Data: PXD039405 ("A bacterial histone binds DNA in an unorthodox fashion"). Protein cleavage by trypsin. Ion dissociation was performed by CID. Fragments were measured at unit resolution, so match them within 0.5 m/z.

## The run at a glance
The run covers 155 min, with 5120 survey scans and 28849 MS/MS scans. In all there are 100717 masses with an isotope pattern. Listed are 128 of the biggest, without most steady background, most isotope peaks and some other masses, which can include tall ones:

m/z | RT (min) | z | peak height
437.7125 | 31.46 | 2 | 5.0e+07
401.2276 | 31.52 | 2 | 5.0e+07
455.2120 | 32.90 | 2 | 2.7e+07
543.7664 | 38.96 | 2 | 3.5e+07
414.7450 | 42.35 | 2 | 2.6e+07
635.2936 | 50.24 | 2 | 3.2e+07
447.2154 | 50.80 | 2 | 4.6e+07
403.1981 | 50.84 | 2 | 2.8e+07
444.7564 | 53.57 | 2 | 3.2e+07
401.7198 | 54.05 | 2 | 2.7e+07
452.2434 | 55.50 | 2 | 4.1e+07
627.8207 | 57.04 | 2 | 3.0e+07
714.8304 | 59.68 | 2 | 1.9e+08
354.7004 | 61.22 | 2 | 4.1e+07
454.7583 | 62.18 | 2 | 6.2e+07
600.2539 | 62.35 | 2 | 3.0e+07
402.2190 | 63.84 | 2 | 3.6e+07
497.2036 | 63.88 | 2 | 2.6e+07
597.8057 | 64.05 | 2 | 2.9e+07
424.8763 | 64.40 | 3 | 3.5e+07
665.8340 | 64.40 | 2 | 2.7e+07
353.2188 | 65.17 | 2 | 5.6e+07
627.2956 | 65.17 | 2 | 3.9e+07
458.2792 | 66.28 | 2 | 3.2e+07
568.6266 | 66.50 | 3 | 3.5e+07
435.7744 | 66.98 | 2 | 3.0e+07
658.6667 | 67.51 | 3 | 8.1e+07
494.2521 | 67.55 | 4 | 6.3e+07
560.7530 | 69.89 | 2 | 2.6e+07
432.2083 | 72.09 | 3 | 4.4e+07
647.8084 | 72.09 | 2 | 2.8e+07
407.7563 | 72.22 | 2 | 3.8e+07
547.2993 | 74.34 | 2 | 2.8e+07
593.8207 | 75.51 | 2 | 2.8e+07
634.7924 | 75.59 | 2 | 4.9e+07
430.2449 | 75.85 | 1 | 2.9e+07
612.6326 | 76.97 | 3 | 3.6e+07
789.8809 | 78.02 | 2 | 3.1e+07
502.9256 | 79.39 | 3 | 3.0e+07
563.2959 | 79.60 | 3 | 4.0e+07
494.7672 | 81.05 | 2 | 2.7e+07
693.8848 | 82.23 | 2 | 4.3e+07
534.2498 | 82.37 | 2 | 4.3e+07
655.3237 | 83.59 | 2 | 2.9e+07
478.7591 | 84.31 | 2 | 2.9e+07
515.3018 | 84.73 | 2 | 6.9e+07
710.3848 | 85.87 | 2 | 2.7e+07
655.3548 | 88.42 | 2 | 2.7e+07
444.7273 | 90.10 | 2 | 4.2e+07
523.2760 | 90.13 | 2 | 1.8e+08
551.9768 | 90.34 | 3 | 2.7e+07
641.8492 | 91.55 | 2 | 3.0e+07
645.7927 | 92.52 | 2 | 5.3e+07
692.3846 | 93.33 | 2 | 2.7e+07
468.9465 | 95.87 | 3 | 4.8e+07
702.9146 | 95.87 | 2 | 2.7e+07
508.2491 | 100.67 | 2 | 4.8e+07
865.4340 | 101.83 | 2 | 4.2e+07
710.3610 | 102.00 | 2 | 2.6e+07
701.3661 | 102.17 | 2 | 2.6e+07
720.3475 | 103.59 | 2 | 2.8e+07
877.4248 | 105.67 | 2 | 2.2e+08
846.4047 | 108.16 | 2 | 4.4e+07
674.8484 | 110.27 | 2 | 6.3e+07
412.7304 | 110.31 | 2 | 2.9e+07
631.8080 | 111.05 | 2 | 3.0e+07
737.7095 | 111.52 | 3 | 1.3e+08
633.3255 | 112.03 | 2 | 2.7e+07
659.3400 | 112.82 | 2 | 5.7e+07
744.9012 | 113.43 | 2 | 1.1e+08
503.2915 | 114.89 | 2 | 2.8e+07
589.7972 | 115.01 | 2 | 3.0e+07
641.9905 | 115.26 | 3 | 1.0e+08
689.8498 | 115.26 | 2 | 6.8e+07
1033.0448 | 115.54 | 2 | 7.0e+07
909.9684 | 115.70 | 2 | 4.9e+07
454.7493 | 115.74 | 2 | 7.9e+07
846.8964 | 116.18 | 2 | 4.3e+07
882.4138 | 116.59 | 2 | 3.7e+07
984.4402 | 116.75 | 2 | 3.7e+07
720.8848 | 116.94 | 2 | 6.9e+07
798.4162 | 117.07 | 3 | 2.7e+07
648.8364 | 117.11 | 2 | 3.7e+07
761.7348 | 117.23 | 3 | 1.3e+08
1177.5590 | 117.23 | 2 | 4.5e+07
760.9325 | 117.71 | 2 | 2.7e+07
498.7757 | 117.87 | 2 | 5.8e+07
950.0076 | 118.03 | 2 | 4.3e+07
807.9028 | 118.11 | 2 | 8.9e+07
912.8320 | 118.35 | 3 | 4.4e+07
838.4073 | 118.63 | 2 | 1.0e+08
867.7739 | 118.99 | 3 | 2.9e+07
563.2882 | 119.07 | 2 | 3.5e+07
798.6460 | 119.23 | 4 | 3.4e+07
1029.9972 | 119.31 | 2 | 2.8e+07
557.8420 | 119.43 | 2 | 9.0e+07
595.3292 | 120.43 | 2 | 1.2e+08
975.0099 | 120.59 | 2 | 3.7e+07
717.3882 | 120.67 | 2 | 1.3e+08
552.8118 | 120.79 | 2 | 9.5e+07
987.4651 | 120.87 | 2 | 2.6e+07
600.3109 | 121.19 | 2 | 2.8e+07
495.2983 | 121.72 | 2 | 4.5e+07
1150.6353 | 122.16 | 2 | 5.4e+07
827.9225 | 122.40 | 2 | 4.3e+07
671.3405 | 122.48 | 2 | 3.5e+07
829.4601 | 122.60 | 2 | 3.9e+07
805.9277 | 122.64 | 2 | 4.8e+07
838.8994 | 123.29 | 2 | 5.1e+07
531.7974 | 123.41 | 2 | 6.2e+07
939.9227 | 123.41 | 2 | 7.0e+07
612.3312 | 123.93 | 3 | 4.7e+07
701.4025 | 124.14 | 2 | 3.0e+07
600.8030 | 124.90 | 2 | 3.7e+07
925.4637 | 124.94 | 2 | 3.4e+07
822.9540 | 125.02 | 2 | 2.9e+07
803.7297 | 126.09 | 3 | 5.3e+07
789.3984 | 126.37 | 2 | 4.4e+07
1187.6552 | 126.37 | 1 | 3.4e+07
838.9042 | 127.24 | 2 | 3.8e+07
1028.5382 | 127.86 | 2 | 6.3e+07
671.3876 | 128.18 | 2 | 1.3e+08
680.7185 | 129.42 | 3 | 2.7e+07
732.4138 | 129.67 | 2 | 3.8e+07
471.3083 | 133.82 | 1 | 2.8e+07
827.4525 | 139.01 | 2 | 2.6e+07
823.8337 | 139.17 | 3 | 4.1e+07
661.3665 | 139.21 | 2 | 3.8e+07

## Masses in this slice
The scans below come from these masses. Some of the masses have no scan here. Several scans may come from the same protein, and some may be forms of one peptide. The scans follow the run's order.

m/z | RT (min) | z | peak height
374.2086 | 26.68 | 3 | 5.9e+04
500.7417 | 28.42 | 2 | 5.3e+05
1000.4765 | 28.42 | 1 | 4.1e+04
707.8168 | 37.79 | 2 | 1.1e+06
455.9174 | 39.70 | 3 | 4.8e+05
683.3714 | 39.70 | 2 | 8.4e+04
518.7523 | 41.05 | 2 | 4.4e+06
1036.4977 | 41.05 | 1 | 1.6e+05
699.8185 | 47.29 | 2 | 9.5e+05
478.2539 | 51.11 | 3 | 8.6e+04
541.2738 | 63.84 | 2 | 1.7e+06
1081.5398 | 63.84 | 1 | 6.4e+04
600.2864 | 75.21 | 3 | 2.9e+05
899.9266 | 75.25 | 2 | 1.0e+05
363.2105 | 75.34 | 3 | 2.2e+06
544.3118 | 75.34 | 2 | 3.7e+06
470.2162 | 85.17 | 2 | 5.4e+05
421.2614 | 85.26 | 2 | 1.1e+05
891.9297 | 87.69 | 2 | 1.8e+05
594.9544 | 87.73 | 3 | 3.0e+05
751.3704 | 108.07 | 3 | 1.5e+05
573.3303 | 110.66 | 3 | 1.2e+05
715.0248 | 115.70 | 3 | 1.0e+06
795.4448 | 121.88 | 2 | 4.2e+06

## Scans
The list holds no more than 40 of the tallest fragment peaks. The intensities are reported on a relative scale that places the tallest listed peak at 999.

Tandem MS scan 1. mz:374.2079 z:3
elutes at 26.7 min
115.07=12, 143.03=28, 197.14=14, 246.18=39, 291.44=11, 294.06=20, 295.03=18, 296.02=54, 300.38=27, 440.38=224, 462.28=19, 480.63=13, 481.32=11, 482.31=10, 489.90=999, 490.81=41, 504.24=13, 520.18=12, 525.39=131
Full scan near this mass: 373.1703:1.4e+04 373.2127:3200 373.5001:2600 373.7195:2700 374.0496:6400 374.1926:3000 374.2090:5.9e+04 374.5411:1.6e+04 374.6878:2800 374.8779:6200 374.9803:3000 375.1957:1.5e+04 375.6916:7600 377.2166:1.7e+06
Fragment matches: 143.03 b_2, 294.06 y_6+++, 300.38 y_4-H2O++, 440.38 y_6++, 489.90 y_7++, 525.39 y_8++
Best candidate: AAVFDEK(cam)RK [toss-up, 60%] / AAVFDEKRK(cam) [long shot, 5%]
The site of the modification is ambiguous.

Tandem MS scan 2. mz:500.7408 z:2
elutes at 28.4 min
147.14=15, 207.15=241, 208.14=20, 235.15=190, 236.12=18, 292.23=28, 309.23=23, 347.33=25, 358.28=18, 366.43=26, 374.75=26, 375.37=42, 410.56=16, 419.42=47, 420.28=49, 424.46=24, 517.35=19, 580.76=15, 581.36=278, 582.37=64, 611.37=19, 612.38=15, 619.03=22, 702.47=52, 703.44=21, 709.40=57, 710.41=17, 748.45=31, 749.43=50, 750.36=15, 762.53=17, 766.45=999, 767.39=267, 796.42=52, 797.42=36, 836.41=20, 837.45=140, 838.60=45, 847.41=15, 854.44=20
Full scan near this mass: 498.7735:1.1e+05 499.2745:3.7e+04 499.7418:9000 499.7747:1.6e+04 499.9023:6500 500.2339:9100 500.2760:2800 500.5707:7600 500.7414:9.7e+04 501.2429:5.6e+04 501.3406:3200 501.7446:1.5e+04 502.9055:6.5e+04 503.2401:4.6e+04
Fragment matches: 147.14 y_1, 207.15 a_2, 235.15 b_2, 292.23 b_3, 347.33 y_3, 374.75 y_7-H2O++, 419.42 y_8++, 420.28 b_4, 581.36 y_5, 582.37 y_5 isotope, 709.40 y_6, 710.41 y_6 isotope, 748.45 y_7-H2O, 749.43 y_7-NH3, 750.36 y_7-NH3 isotope, 766.45 y_7, 767.39 y_7 isotope, 836.41 b_8-H2O, 837.45 y_8, 838.60 y_8 isotope, 854.44 b_8
Best candidate: YAGQSM(ox)TVK [near certain, 99%]

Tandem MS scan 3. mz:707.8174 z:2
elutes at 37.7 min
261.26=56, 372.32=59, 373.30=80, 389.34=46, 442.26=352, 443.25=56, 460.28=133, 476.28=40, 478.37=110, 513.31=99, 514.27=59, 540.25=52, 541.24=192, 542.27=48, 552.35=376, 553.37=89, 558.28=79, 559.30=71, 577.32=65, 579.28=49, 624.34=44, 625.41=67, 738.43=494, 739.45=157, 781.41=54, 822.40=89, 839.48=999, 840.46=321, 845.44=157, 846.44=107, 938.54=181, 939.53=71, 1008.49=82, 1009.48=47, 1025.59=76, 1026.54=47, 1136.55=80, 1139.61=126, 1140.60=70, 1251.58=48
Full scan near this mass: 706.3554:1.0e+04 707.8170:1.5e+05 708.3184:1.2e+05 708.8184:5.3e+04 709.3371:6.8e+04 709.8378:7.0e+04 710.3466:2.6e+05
Fragment matches: 261.26 y_2, 373.30 b_3-NH3, 389.34 y_3, 460.28 b_4-NH3, 513.31 y_9++, 552.35 y_4, 553.37 y_4 isotope, 558.28 b_5-H2O, 738.43 y_6, 739.45 y_6 isotope, 822.40 y_7-NH3, 839.48 y_7, 840.46 y_7 isotope, 845.44 b_8-H2O, 938.54 y_8, 939.53 y_8 isotope, 1008.49 b_9-H2O or y_9-NH3, 1025.59 y_9, 1026.54 b_9, 1136.55 b_10-H2O, 1139.61 y_10, 1140.60 y_10 isotope, 1251.58 b_11-NH3
Best candidate: QM(ox)NSVTGEYQNK [near certain, 99%]

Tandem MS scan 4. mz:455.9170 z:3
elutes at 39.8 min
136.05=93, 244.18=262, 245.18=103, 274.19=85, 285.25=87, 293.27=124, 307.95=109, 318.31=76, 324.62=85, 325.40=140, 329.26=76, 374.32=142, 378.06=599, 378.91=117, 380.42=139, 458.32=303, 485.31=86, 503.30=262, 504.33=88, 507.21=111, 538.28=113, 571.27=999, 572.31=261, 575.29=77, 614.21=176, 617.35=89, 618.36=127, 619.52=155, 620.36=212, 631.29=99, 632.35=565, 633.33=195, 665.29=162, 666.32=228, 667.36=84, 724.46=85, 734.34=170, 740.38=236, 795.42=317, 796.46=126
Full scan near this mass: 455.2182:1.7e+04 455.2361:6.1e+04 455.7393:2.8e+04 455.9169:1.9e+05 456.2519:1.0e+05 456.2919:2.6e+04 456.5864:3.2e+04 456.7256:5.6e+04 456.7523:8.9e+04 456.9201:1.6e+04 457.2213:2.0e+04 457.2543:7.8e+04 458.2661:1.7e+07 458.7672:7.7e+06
Fragment matches: 136.05 Imm-Y, 329.26 b_3, 374.32 y_3, 458.32 b_4, 485.31 y_4-H2O, 503.30 y_4, 504.33 y_4 isotope, 571.27 b_5, 572.31 b_5 isotope, 632.35 y_5, 633.33 y_5 isotope, 734.34 b_6, 795.42 y_6, 796.46 y_6 isotope
Best candidate: RATEIYEEVKK [near certain, 99%]

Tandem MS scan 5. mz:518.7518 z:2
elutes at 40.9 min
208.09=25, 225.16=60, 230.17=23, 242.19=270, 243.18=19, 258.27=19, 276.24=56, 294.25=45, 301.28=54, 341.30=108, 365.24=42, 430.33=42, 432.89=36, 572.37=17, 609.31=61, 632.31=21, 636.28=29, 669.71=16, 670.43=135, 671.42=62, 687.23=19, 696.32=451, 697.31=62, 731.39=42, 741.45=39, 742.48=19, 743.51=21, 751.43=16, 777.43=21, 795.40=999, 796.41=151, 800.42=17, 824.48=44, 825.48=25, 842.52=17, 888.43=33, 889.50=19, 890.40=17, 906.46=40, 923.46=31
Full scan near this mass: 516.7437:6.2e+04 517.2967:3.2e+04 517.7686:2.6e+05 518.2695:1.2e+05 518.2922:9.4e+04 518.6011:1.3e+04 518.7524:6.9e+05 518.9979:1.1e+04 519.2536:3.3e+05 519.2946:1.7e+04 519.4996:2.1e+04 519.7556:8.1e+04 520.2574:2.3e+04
Fragment matches: 225.16 b_2-NH3, 242.19 b_2, 276.24 y_2-H2O, 294.25 y_2, 341.30 b_3, 609.31 y_5, 696.32 y_6, 697.31 y_6 isotope, 743.51 b_7, 777.43 y_7-H2O, 795.40 y_7, 796.41 y_7 isotope, 906.46 y_8-NH3, 923.46 y_8
Best candidate: IQVSDAEM(ox)K [near certain, 99%]

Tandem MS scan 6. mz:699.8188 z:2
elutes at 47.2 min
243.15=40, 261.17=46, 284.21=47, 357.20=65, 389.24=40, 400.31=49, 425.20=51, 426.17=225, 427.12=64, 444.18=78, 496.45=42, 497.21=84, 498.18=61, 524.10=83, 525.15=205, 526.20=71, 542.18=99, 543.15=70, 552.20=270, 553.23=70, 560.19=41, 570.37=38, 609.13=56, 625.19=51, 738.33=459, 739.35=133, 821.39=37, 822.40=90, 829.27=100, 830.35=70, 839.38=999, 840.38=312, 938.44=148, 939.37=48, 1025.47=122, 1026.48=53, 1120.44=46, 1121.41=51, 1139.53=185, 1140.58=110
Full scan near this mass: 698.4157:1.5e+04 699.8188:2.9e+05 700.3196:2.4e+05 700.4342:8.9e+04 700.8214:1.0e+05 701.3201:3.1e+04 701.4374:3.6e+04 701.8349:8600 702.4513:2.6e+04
Compared with scan 3, this peptide measures about 16.00 Da lighter. Recurring here: that scan's y_2, y_3, y_4, y_6, y_7, y_8, y_9 and y_10.
Fragment matches: 261.17 y_2, 357.20 b_3-NH3, 389.24 y_3, 444.18 b_4-NH3, 542.18 b_5-H2O, 552.20 y_4, 553.23 y_4 isotope, 560.19 b_5, 570.37 y_10++, 738.33 y_6, 739.35 y_6 isotope, 821.39 y_7-H2O, 822.40 y_7-NH3, 829.27 b_8-H2O, 839.38 y_7, 840.38 y_7 isotope, 938.44 y_8, 939.37 y_8 isotope, 1025.47 y_9, 1026.48 y_9 isotope, 1120.44 b_10-H2O, 1121.41 b_10-NH3, 1139.53 y_10, 1140.58 y_10 isotope
Best candidate: QMNSVTGEYQNK [near certain, 99%]

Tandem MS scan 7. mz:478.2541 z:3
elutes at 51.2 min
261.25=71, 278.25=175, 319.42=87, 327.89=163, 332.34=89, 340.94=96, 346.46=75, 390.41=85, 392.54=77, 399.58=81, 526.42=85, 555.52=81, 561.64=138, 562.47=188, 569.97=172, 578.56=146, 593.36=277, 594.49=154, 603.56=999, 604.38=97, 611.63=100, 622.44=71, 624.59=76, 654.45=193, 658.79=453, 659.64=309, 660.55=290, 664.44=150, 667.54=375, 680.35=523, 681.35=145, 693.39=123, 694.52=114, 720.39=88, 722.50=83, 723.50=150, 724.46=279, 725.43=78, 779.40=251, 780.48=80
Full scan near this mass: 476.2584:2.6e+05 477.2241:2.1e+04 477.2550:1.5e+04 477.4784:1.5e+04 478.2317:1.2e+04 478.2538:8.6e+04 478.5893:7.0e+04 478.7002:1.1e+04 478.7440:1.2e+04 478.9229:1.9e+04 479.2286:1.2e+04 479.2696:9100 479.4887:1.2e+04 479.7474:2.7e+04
Fragment matches: 261.25 y_2-NH3, 278.25 y_2, 327.89 b_5++, 340.94 y_6++, 390.41 y_7++, 526.42 b_4, 578.56 b_10++, 593.36 y_5, 603.56 y_10++, 654.45 b_5, 667.54 y_11++, 680.35 y_6, 681.35 y_6 isotope, 779.40 y_7, 780.48 y_7 isotope
Best candidate: VQK(cam)IQVSDAEMK [likely, 70%]

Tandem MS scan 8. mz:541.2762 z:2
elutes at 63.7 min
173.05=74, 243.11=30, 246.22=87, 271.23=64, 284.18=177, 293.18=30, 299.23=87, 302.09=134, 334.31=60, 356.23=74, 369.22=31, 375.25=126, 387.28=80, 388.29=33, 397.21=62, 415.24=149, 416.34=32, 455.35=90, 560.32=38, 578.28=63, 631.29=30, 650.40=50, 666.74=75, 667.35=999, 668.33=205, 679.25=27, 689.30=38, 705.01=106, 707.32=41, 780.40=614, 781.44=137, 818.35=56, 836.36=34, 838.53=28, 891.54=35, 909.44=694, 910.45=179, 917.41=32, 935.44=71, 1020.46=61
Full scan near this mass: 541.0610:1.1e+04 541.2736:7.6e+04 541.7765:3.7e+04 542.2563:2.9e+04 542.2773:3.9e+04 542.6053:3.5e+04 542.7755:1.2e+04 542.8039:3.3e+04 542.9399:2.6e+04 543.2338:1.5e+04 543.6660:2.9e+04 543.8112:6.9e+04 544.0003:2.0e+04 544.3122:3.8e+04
Fragment matches: 173.05 b_2, 246.22 y_2, 284.18 b_3-H2O, 302.09 b_3, 334.31 y_5++, 375.25 y_3, 387.28 a_4, 397.21 b_4-H2O, 415.24 b_4, 416.34 b_4 isotope, 455.35 y_7++, 560.32 b_5-H2O, 578.28 b_5, 650.40 y_5-NH3, 667.35 y_5, 668.33 y_5 isotope, 679.25 a_6, 689.30 b_6-H2O, 707.32 b_6, 780.40 y_6, 781.44 y_6 isotope, 818.35 b_7-H2O, 836.36 b_7, 891.54 y_7-H2O, 909.44 y_7, 910.45 y_7 isotope, 917.41 b_8-H2O, 935.44 b_8
Best candidate: ATEIYEEVK [near certain, 99%]

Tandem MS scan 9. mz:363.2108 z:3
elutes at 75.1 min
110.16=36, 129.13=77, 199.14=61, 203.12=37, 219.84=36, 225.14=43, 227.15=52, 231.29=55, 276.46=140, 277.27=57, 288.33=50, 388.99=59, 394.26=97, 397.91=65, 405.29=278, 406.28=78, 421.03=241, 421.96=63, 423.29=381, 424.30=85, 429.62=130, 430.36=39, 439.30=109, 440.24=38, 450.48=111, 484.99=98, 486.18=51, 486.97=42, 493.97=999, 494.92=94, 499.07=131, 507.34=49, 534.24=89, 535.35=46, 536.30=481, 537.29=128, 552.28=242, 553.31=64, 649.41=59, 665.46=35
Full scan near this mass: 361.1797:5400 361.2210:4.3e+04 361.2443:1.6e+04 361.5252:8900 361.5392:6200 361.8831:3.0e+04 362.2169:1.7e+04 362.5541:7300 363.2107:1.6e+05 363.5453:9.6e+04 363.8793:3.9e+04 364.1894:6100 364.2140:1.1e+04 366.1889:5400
Fragment matches: 110.16 Imm-H, 129.13 y_1-H2O, 397.91 b_7++, 405.29 y_3-H2O, 423.29 y_3, 424.30 y_3 isotope, 439.30 b_4, 440.24 b_4 isotope, 450.48 y_7++, 484.99 y_8-H2O++, 493.97 y_8++, 534.24 b_5-H2O, 536.30 y_4, 537.29 y_4 isotope, 552.28 b_5, 553.31 b_5 isotope, 649.41 y_5, 665.46 b_6
Best candidate: TSHILIEFK [near certain, 99%]

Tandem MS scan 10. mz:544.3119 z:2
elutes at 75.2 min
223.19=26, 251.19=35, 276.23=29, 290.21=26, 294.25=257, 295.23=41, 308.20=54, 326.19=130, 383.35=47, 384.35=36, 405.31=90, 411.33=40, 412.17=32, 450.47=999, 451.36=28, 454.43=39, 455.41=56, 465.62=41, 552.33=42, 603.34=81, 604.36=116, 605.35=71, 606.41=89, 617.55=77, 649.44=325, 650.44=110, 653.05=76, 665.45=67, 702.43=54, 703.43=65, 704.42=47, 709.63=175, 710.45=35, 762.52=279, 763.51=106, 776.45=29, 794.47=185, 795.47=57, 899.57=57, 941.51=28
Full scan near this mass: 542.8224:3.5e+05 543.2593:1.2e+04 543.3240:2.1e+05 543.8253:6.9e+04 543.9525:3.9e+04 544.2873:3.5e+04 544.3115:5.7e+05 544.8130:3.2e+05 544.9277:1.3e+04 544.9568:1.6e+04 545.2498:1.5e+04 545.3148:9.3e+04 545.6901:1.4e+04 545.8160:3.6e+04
The same neutral mass as scan 9, in a different charge state and at about the same time. Shared peaks include scan 9's b_5, b_6, y_5 and y_7++.
Fragment matches: 276.23 y_2-H2O, 294.25 y_2, 308.20 b_3-H2O, 326.19 b_3, 405.31 y_3-H2O, 411.33 a_4, 450.47 y_7++, 552.33 b_5, 649.44 y_5, 650.44 y_5 isotope, 665.45 b_6, 762.52 y_6, 763.51 y_6 isotope, 776.45 b_7-H2O, 794.47 b_7, 795.47 b_7 isotope, 899.57 y_7, 941.51 b_8
Best candidate: TSHILIEFK [near certain, 99%]

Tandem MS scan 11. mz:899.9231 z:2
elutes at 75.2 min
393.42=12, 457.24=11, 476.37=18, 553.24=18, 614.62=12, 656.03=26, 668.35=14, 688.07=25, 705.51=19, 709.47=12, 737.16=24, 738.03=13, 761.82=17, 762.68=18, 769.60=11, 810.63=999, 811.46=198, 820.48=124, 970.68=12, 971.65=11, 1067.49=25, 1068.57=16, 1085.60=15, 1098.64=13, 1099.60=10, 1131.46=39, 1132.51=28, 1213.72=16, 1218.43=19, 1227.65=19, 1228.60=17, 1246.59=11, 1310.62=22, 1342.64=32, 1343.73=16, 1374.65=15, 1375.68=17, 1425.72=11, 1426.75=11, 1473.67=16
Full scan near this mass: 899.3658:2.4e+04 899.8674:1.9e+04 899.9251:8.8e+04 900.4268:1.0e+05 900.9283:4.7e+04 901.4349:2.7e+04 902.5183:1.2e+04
Fragment matches: 457.24 y_3, 688.07 y_10++, 1067.49 b_9-H2O, 1131.46 y_8, 1132.51 y_8 isotope, 1342.64 b_11, 1343.73 b_11 isotope
Best candidate: DPIVQDRFNQEM(ox)YK [near certain, 99%]

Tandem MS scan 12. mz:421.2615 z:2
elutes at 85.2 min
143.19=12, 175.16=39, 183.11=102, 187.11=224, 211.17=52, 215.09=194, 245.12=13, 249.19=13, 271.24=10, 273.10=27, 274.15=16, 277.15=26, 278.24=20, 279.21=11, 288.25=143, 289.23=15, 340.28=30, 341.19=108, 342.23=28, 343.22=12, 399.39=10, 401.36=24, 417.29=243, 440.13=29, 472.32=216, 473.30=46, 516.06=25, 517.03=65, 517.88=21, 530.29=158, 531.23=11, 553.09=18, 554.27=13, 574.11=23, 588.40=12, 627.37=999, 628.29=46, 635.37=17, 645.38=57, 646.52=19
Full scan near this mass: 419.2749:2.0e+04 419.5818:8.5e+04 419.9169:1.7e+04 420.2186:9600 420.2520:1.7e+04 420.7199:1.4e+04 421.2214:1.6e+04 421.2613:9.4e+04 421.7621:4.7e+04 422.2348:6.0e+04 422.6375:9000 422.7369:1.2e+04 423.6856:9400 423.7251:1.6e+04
Fragment matches: 175.16 y_1, 187.11 a_2, 215.09 b_2, 288.25 y_2, 417.29 y_3, 530.29 y_4, 531.23 y_4 isotope, 627.37 y_5, 628.29 y_5 isotope
Best candidate: TLPLEIR [toss-up, 50%] / TIPLEIR [toss-up, 50%]
These differ only by I and L, which have the same mass.

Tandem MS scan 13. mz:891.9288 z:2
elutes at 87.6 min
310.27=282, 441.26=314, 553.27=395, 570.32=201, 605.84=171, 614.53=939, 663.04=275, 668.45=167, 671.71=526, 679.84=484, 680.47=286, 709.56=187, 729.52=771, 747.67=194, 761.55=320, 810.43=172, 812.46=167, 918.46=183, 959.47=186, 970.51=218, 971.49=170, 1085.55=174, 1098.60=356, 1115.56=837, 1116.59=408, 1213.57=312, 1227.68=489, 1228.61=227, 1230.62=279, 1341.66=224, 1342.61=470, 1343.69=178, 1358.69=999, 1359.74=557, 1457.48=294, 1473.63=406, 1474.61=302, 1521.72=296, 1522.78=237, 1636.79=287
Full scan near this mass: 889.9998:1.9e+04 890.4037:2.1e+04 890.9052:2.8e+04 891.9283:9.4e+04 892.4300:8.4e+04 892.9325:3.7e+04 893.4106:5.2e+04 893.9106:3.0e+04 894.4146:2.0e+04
Compared with scan 11, the neutral mass is about 15.99 Da lighter. Recurring here: scan 11's b_11. Moved by the same mass, divided by the ion's charge: that scan's y_3 to 441.26, y_8 to 1115.56, y_10++ to 679.84.
Fragment matches: 310.27 y_2, 441.26 y_3, 553.27 b_5, 570.32 y_4, 663.04 b_11-H2O++, 668.45 b_6, 679.84 y_10++, 729.52 y_11++, 812.46 y_6, 959.47 y_7, 1085.55 b_9, 1115.56 y_8, 1116.59 y_8 isotope, 1213.57 b_10, 1230.62 y_9, 1341.66 y_10-NH3, 1342.61 b_11, 1343.69 b_11 isotope, 1358.69 y_10, 1359.74 y_10 isotope, 1457.48 y_11, 1473.63 b_12, 1474.61 b_12 isotope, 1636.79 b_13
Best candidate: DPIVQDRFNQEMYK [near certain, 99%]

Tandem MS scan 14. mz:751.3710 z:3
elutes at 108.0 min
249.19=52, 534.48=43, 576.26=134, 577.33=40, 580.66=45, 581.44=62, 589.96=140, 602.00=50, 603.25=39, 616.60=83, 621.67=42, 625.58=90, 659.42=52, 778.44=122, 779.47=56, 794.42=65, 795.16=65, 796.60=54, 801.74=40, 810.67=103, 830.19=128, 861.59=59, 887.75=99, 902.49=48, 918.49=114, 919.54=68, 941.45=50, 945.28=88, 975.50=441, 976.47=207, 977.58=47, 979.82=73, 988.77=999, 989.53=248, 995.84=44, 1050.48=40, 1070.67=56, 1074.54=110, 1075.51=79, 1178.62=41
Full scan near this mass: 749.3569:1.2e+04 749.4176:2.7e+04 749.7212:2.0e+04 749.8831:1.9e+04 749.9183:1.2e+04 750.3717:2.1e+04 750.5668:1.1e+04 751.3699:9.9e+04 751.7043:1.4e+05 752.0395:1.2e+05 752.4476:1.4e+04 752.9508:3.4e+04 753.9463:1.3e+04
Fragment matches: 249.19 a_2, 576.26 y_4 or b_5-H2O, 589.96 b_10++, 602.00 y_11++, 778.44 b_7, 779.47 b_7 isotope, 794.42 y_14++, 810.67 b_15++, 830.19 y_15++ or b_16-H2O++, 861.59 y_7, 887.75 y_16++, 918.49 y_8, 919.54 y_8 isotope, 945.28 y_17++, 975.50 y_9, 976.47 y_9 isotope, 988.77 y_18++, 1050.48 b_9, 1074.54 y_10, 1075.51 y_10 isotope, 1178.62 b_10
Best candidate: LYSDDALSK(cam)QVGGDIGWQSR [likely, 70%]

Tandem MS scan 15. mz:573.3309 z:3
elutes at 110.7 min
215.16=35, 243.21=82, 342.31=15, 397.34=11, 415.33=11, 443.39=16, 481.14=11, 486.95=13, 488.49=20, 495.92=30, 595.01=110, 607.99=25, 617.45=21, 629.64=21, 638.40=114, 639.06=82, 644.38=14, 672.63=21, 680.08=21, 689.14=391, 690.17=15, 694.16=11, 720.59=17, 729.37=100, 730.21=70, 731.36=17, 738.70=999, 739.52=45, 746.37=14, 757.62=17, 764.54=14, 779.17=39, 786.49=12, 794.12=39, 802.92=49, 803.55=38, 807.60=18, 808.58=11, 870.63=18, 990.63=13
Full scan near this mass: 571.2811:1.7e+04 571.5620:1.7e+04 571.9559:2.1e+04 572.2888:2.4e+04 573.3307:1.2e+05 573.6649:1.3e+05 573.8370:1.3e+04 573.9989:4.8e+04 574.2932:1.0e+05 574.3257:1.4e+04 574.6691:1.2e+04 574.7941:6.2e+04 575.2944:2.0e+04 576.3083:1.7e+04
Fragment matches: 215.16 a_2, 243.21 b_2, 495.92 y_9++, 595.01 y_11++, 638.40 y_12++, 680.08 y_13-H2O++, 689.14 y_13++, 729.37 y_7-NH3 or y_14-H2O++, 738.70 y_14++, 794.12 y_15-H2O++, 802.92 y_15++
Best candidate: LEVTSPTPFTLISGKK [near certain, 98%]

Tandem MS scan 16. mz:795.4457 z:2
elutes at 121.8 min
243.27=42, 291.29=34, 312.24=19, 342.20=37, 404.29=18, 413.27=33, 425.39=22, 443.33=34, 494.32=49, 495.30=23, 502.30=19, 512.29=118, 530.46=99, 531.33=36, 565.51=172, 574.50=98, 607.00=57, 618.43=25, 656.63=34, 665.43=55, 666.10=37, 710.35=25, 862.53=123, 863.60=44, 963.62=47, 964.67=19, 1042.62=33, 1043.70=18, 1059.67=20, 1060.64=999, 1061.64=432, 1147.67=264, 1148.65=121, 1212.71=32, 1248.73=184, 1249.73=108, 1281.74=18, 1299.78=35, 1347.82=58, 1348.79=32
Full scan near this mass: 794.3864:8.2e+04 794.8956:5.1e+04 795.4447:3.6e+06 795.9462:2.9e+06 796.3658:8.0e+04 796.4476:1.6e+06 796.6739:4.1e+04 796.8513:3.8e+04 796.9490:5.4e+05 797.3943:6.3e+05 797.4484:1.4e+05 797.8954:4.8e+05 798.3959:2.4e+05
Fragment matches: 243.27 b_2, 291.29 y_3, 342.20 b_3, 404.29 y_4, 425.39 b_4-H2O, 443.33 b_4, 502.30 a_5, 512.29 b_5-H2O, 530.46 b_5, 531.33 b_5 isotope, 565.51 y_11-H2O++, 574.50 y_11++, 618.43 y_6, 665.43 y_13-H2O++, 710.35 b_7-H2O, 862.53 y_8, 863.60 y_8 isotope, 963.62 y_9, 964.67 y_9 isotope, 1042.62 y_10-H2O, 1060.64 y_10, 1061.64 y_10 isotope, 1147.67 y_11, 1148.65 y_11 isotope, 1248.73 y_12, 1249.73 y_12 isotope, 1281.74 b_12-H2O, 1299.78 b_12, 1347.82 y_13, 1348.79 y_13 isotope
Best candidate: LEVTSPTPFTLISGK [near certain, 99%]

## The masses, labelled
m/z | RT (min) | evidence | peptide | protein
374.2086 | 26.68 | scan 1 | AAVFDEK(cam)RK (uncertain) | ppiD, if the peptide is right
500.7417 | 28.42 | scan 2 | YAGQSM(ox)TVK | Uncharacterized protein (Q6MKK5)
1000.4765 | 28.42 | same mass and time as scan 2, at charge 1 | YAGQSM(ox)TVK | Uncharacterized protein (Q6MKK5)
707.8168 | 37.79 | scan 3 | QM(ox)NSVTGEYQNK | Uncharacterized protein (Q6MKK5)
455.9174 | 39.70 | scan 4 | RATEIYEEVKK | ppiD
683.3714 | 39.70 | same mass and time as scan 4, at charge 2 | RATEIYEEVKK | ppiD
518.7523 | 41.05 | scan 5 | IQVSDAEM(ox)K | ppiD
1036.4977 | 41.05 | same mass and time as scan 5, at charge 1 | IQVSDAEM(ox)K | ppiD
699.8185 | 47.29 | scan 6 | QMNSVTGEYQNK | Uncharacterized protein (Q6MKK5)
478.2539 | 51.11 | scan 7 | VQK(cam)IQVSDAEMK (uncertain) | ppiD, if the peptide is right
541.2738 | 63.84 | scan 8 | ATEIYEEVK | ppiD
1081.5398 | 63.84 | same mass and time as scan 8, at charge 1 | ATEIYEEVK | ppiD
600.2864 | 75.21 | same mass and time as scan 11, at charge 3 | DPIVQDRFNQEM(ox)YK | ppiD
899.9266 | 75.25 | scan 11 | DPIVQDRFNQEM(ox)YK | ppiD
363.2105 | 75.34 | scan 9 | TSHILIEFK | ppiD
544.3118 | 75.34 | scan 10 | TSHILIEFK | ppiD
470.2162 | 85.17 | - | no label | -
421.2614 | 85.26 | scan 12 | TLPLEIR (I or L uncertain) | AsmA-like C-terminal domain-containing protein (Q6ML23)
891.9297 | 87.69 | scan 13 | DPIVQDRFNQEMYK | ppiD
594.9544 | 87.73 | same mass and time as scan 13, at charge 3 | DPIVQDRFNQEMYK | ppiD
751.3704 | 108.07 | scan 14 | LYSDDALSK(cam)QVGGDIGWQSR (uncertain) | ppiD, if the peptide is right
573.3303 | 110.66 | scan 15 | LEVTSPTPFTLISGKK | Uncharacterized protein (Q6MKK5)
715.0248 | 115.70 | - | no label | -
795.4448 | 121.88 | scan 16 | LEVTSPTPFTLISGK | Uncharacterized protein (Q6MKK5)

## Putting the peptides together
- Scans 2, 3, 6, 15 and 16: 4 peptides of Uncharacterized protein (Bd2383, Q6MKK5). These scans cover residues 55-70, 86-94 and 152-163 of its 215 residues.
- Scans 4, 5, 8, 9, 10, 11 and 13: 5 peptides of peptidylprolyl isomerase (ppiD, Q6MRQ5). These scans cover residues 79-92, 106-114, 125-133 and 147-157 of its 269 residues. Scans 1, 7 and 14 may belong here too.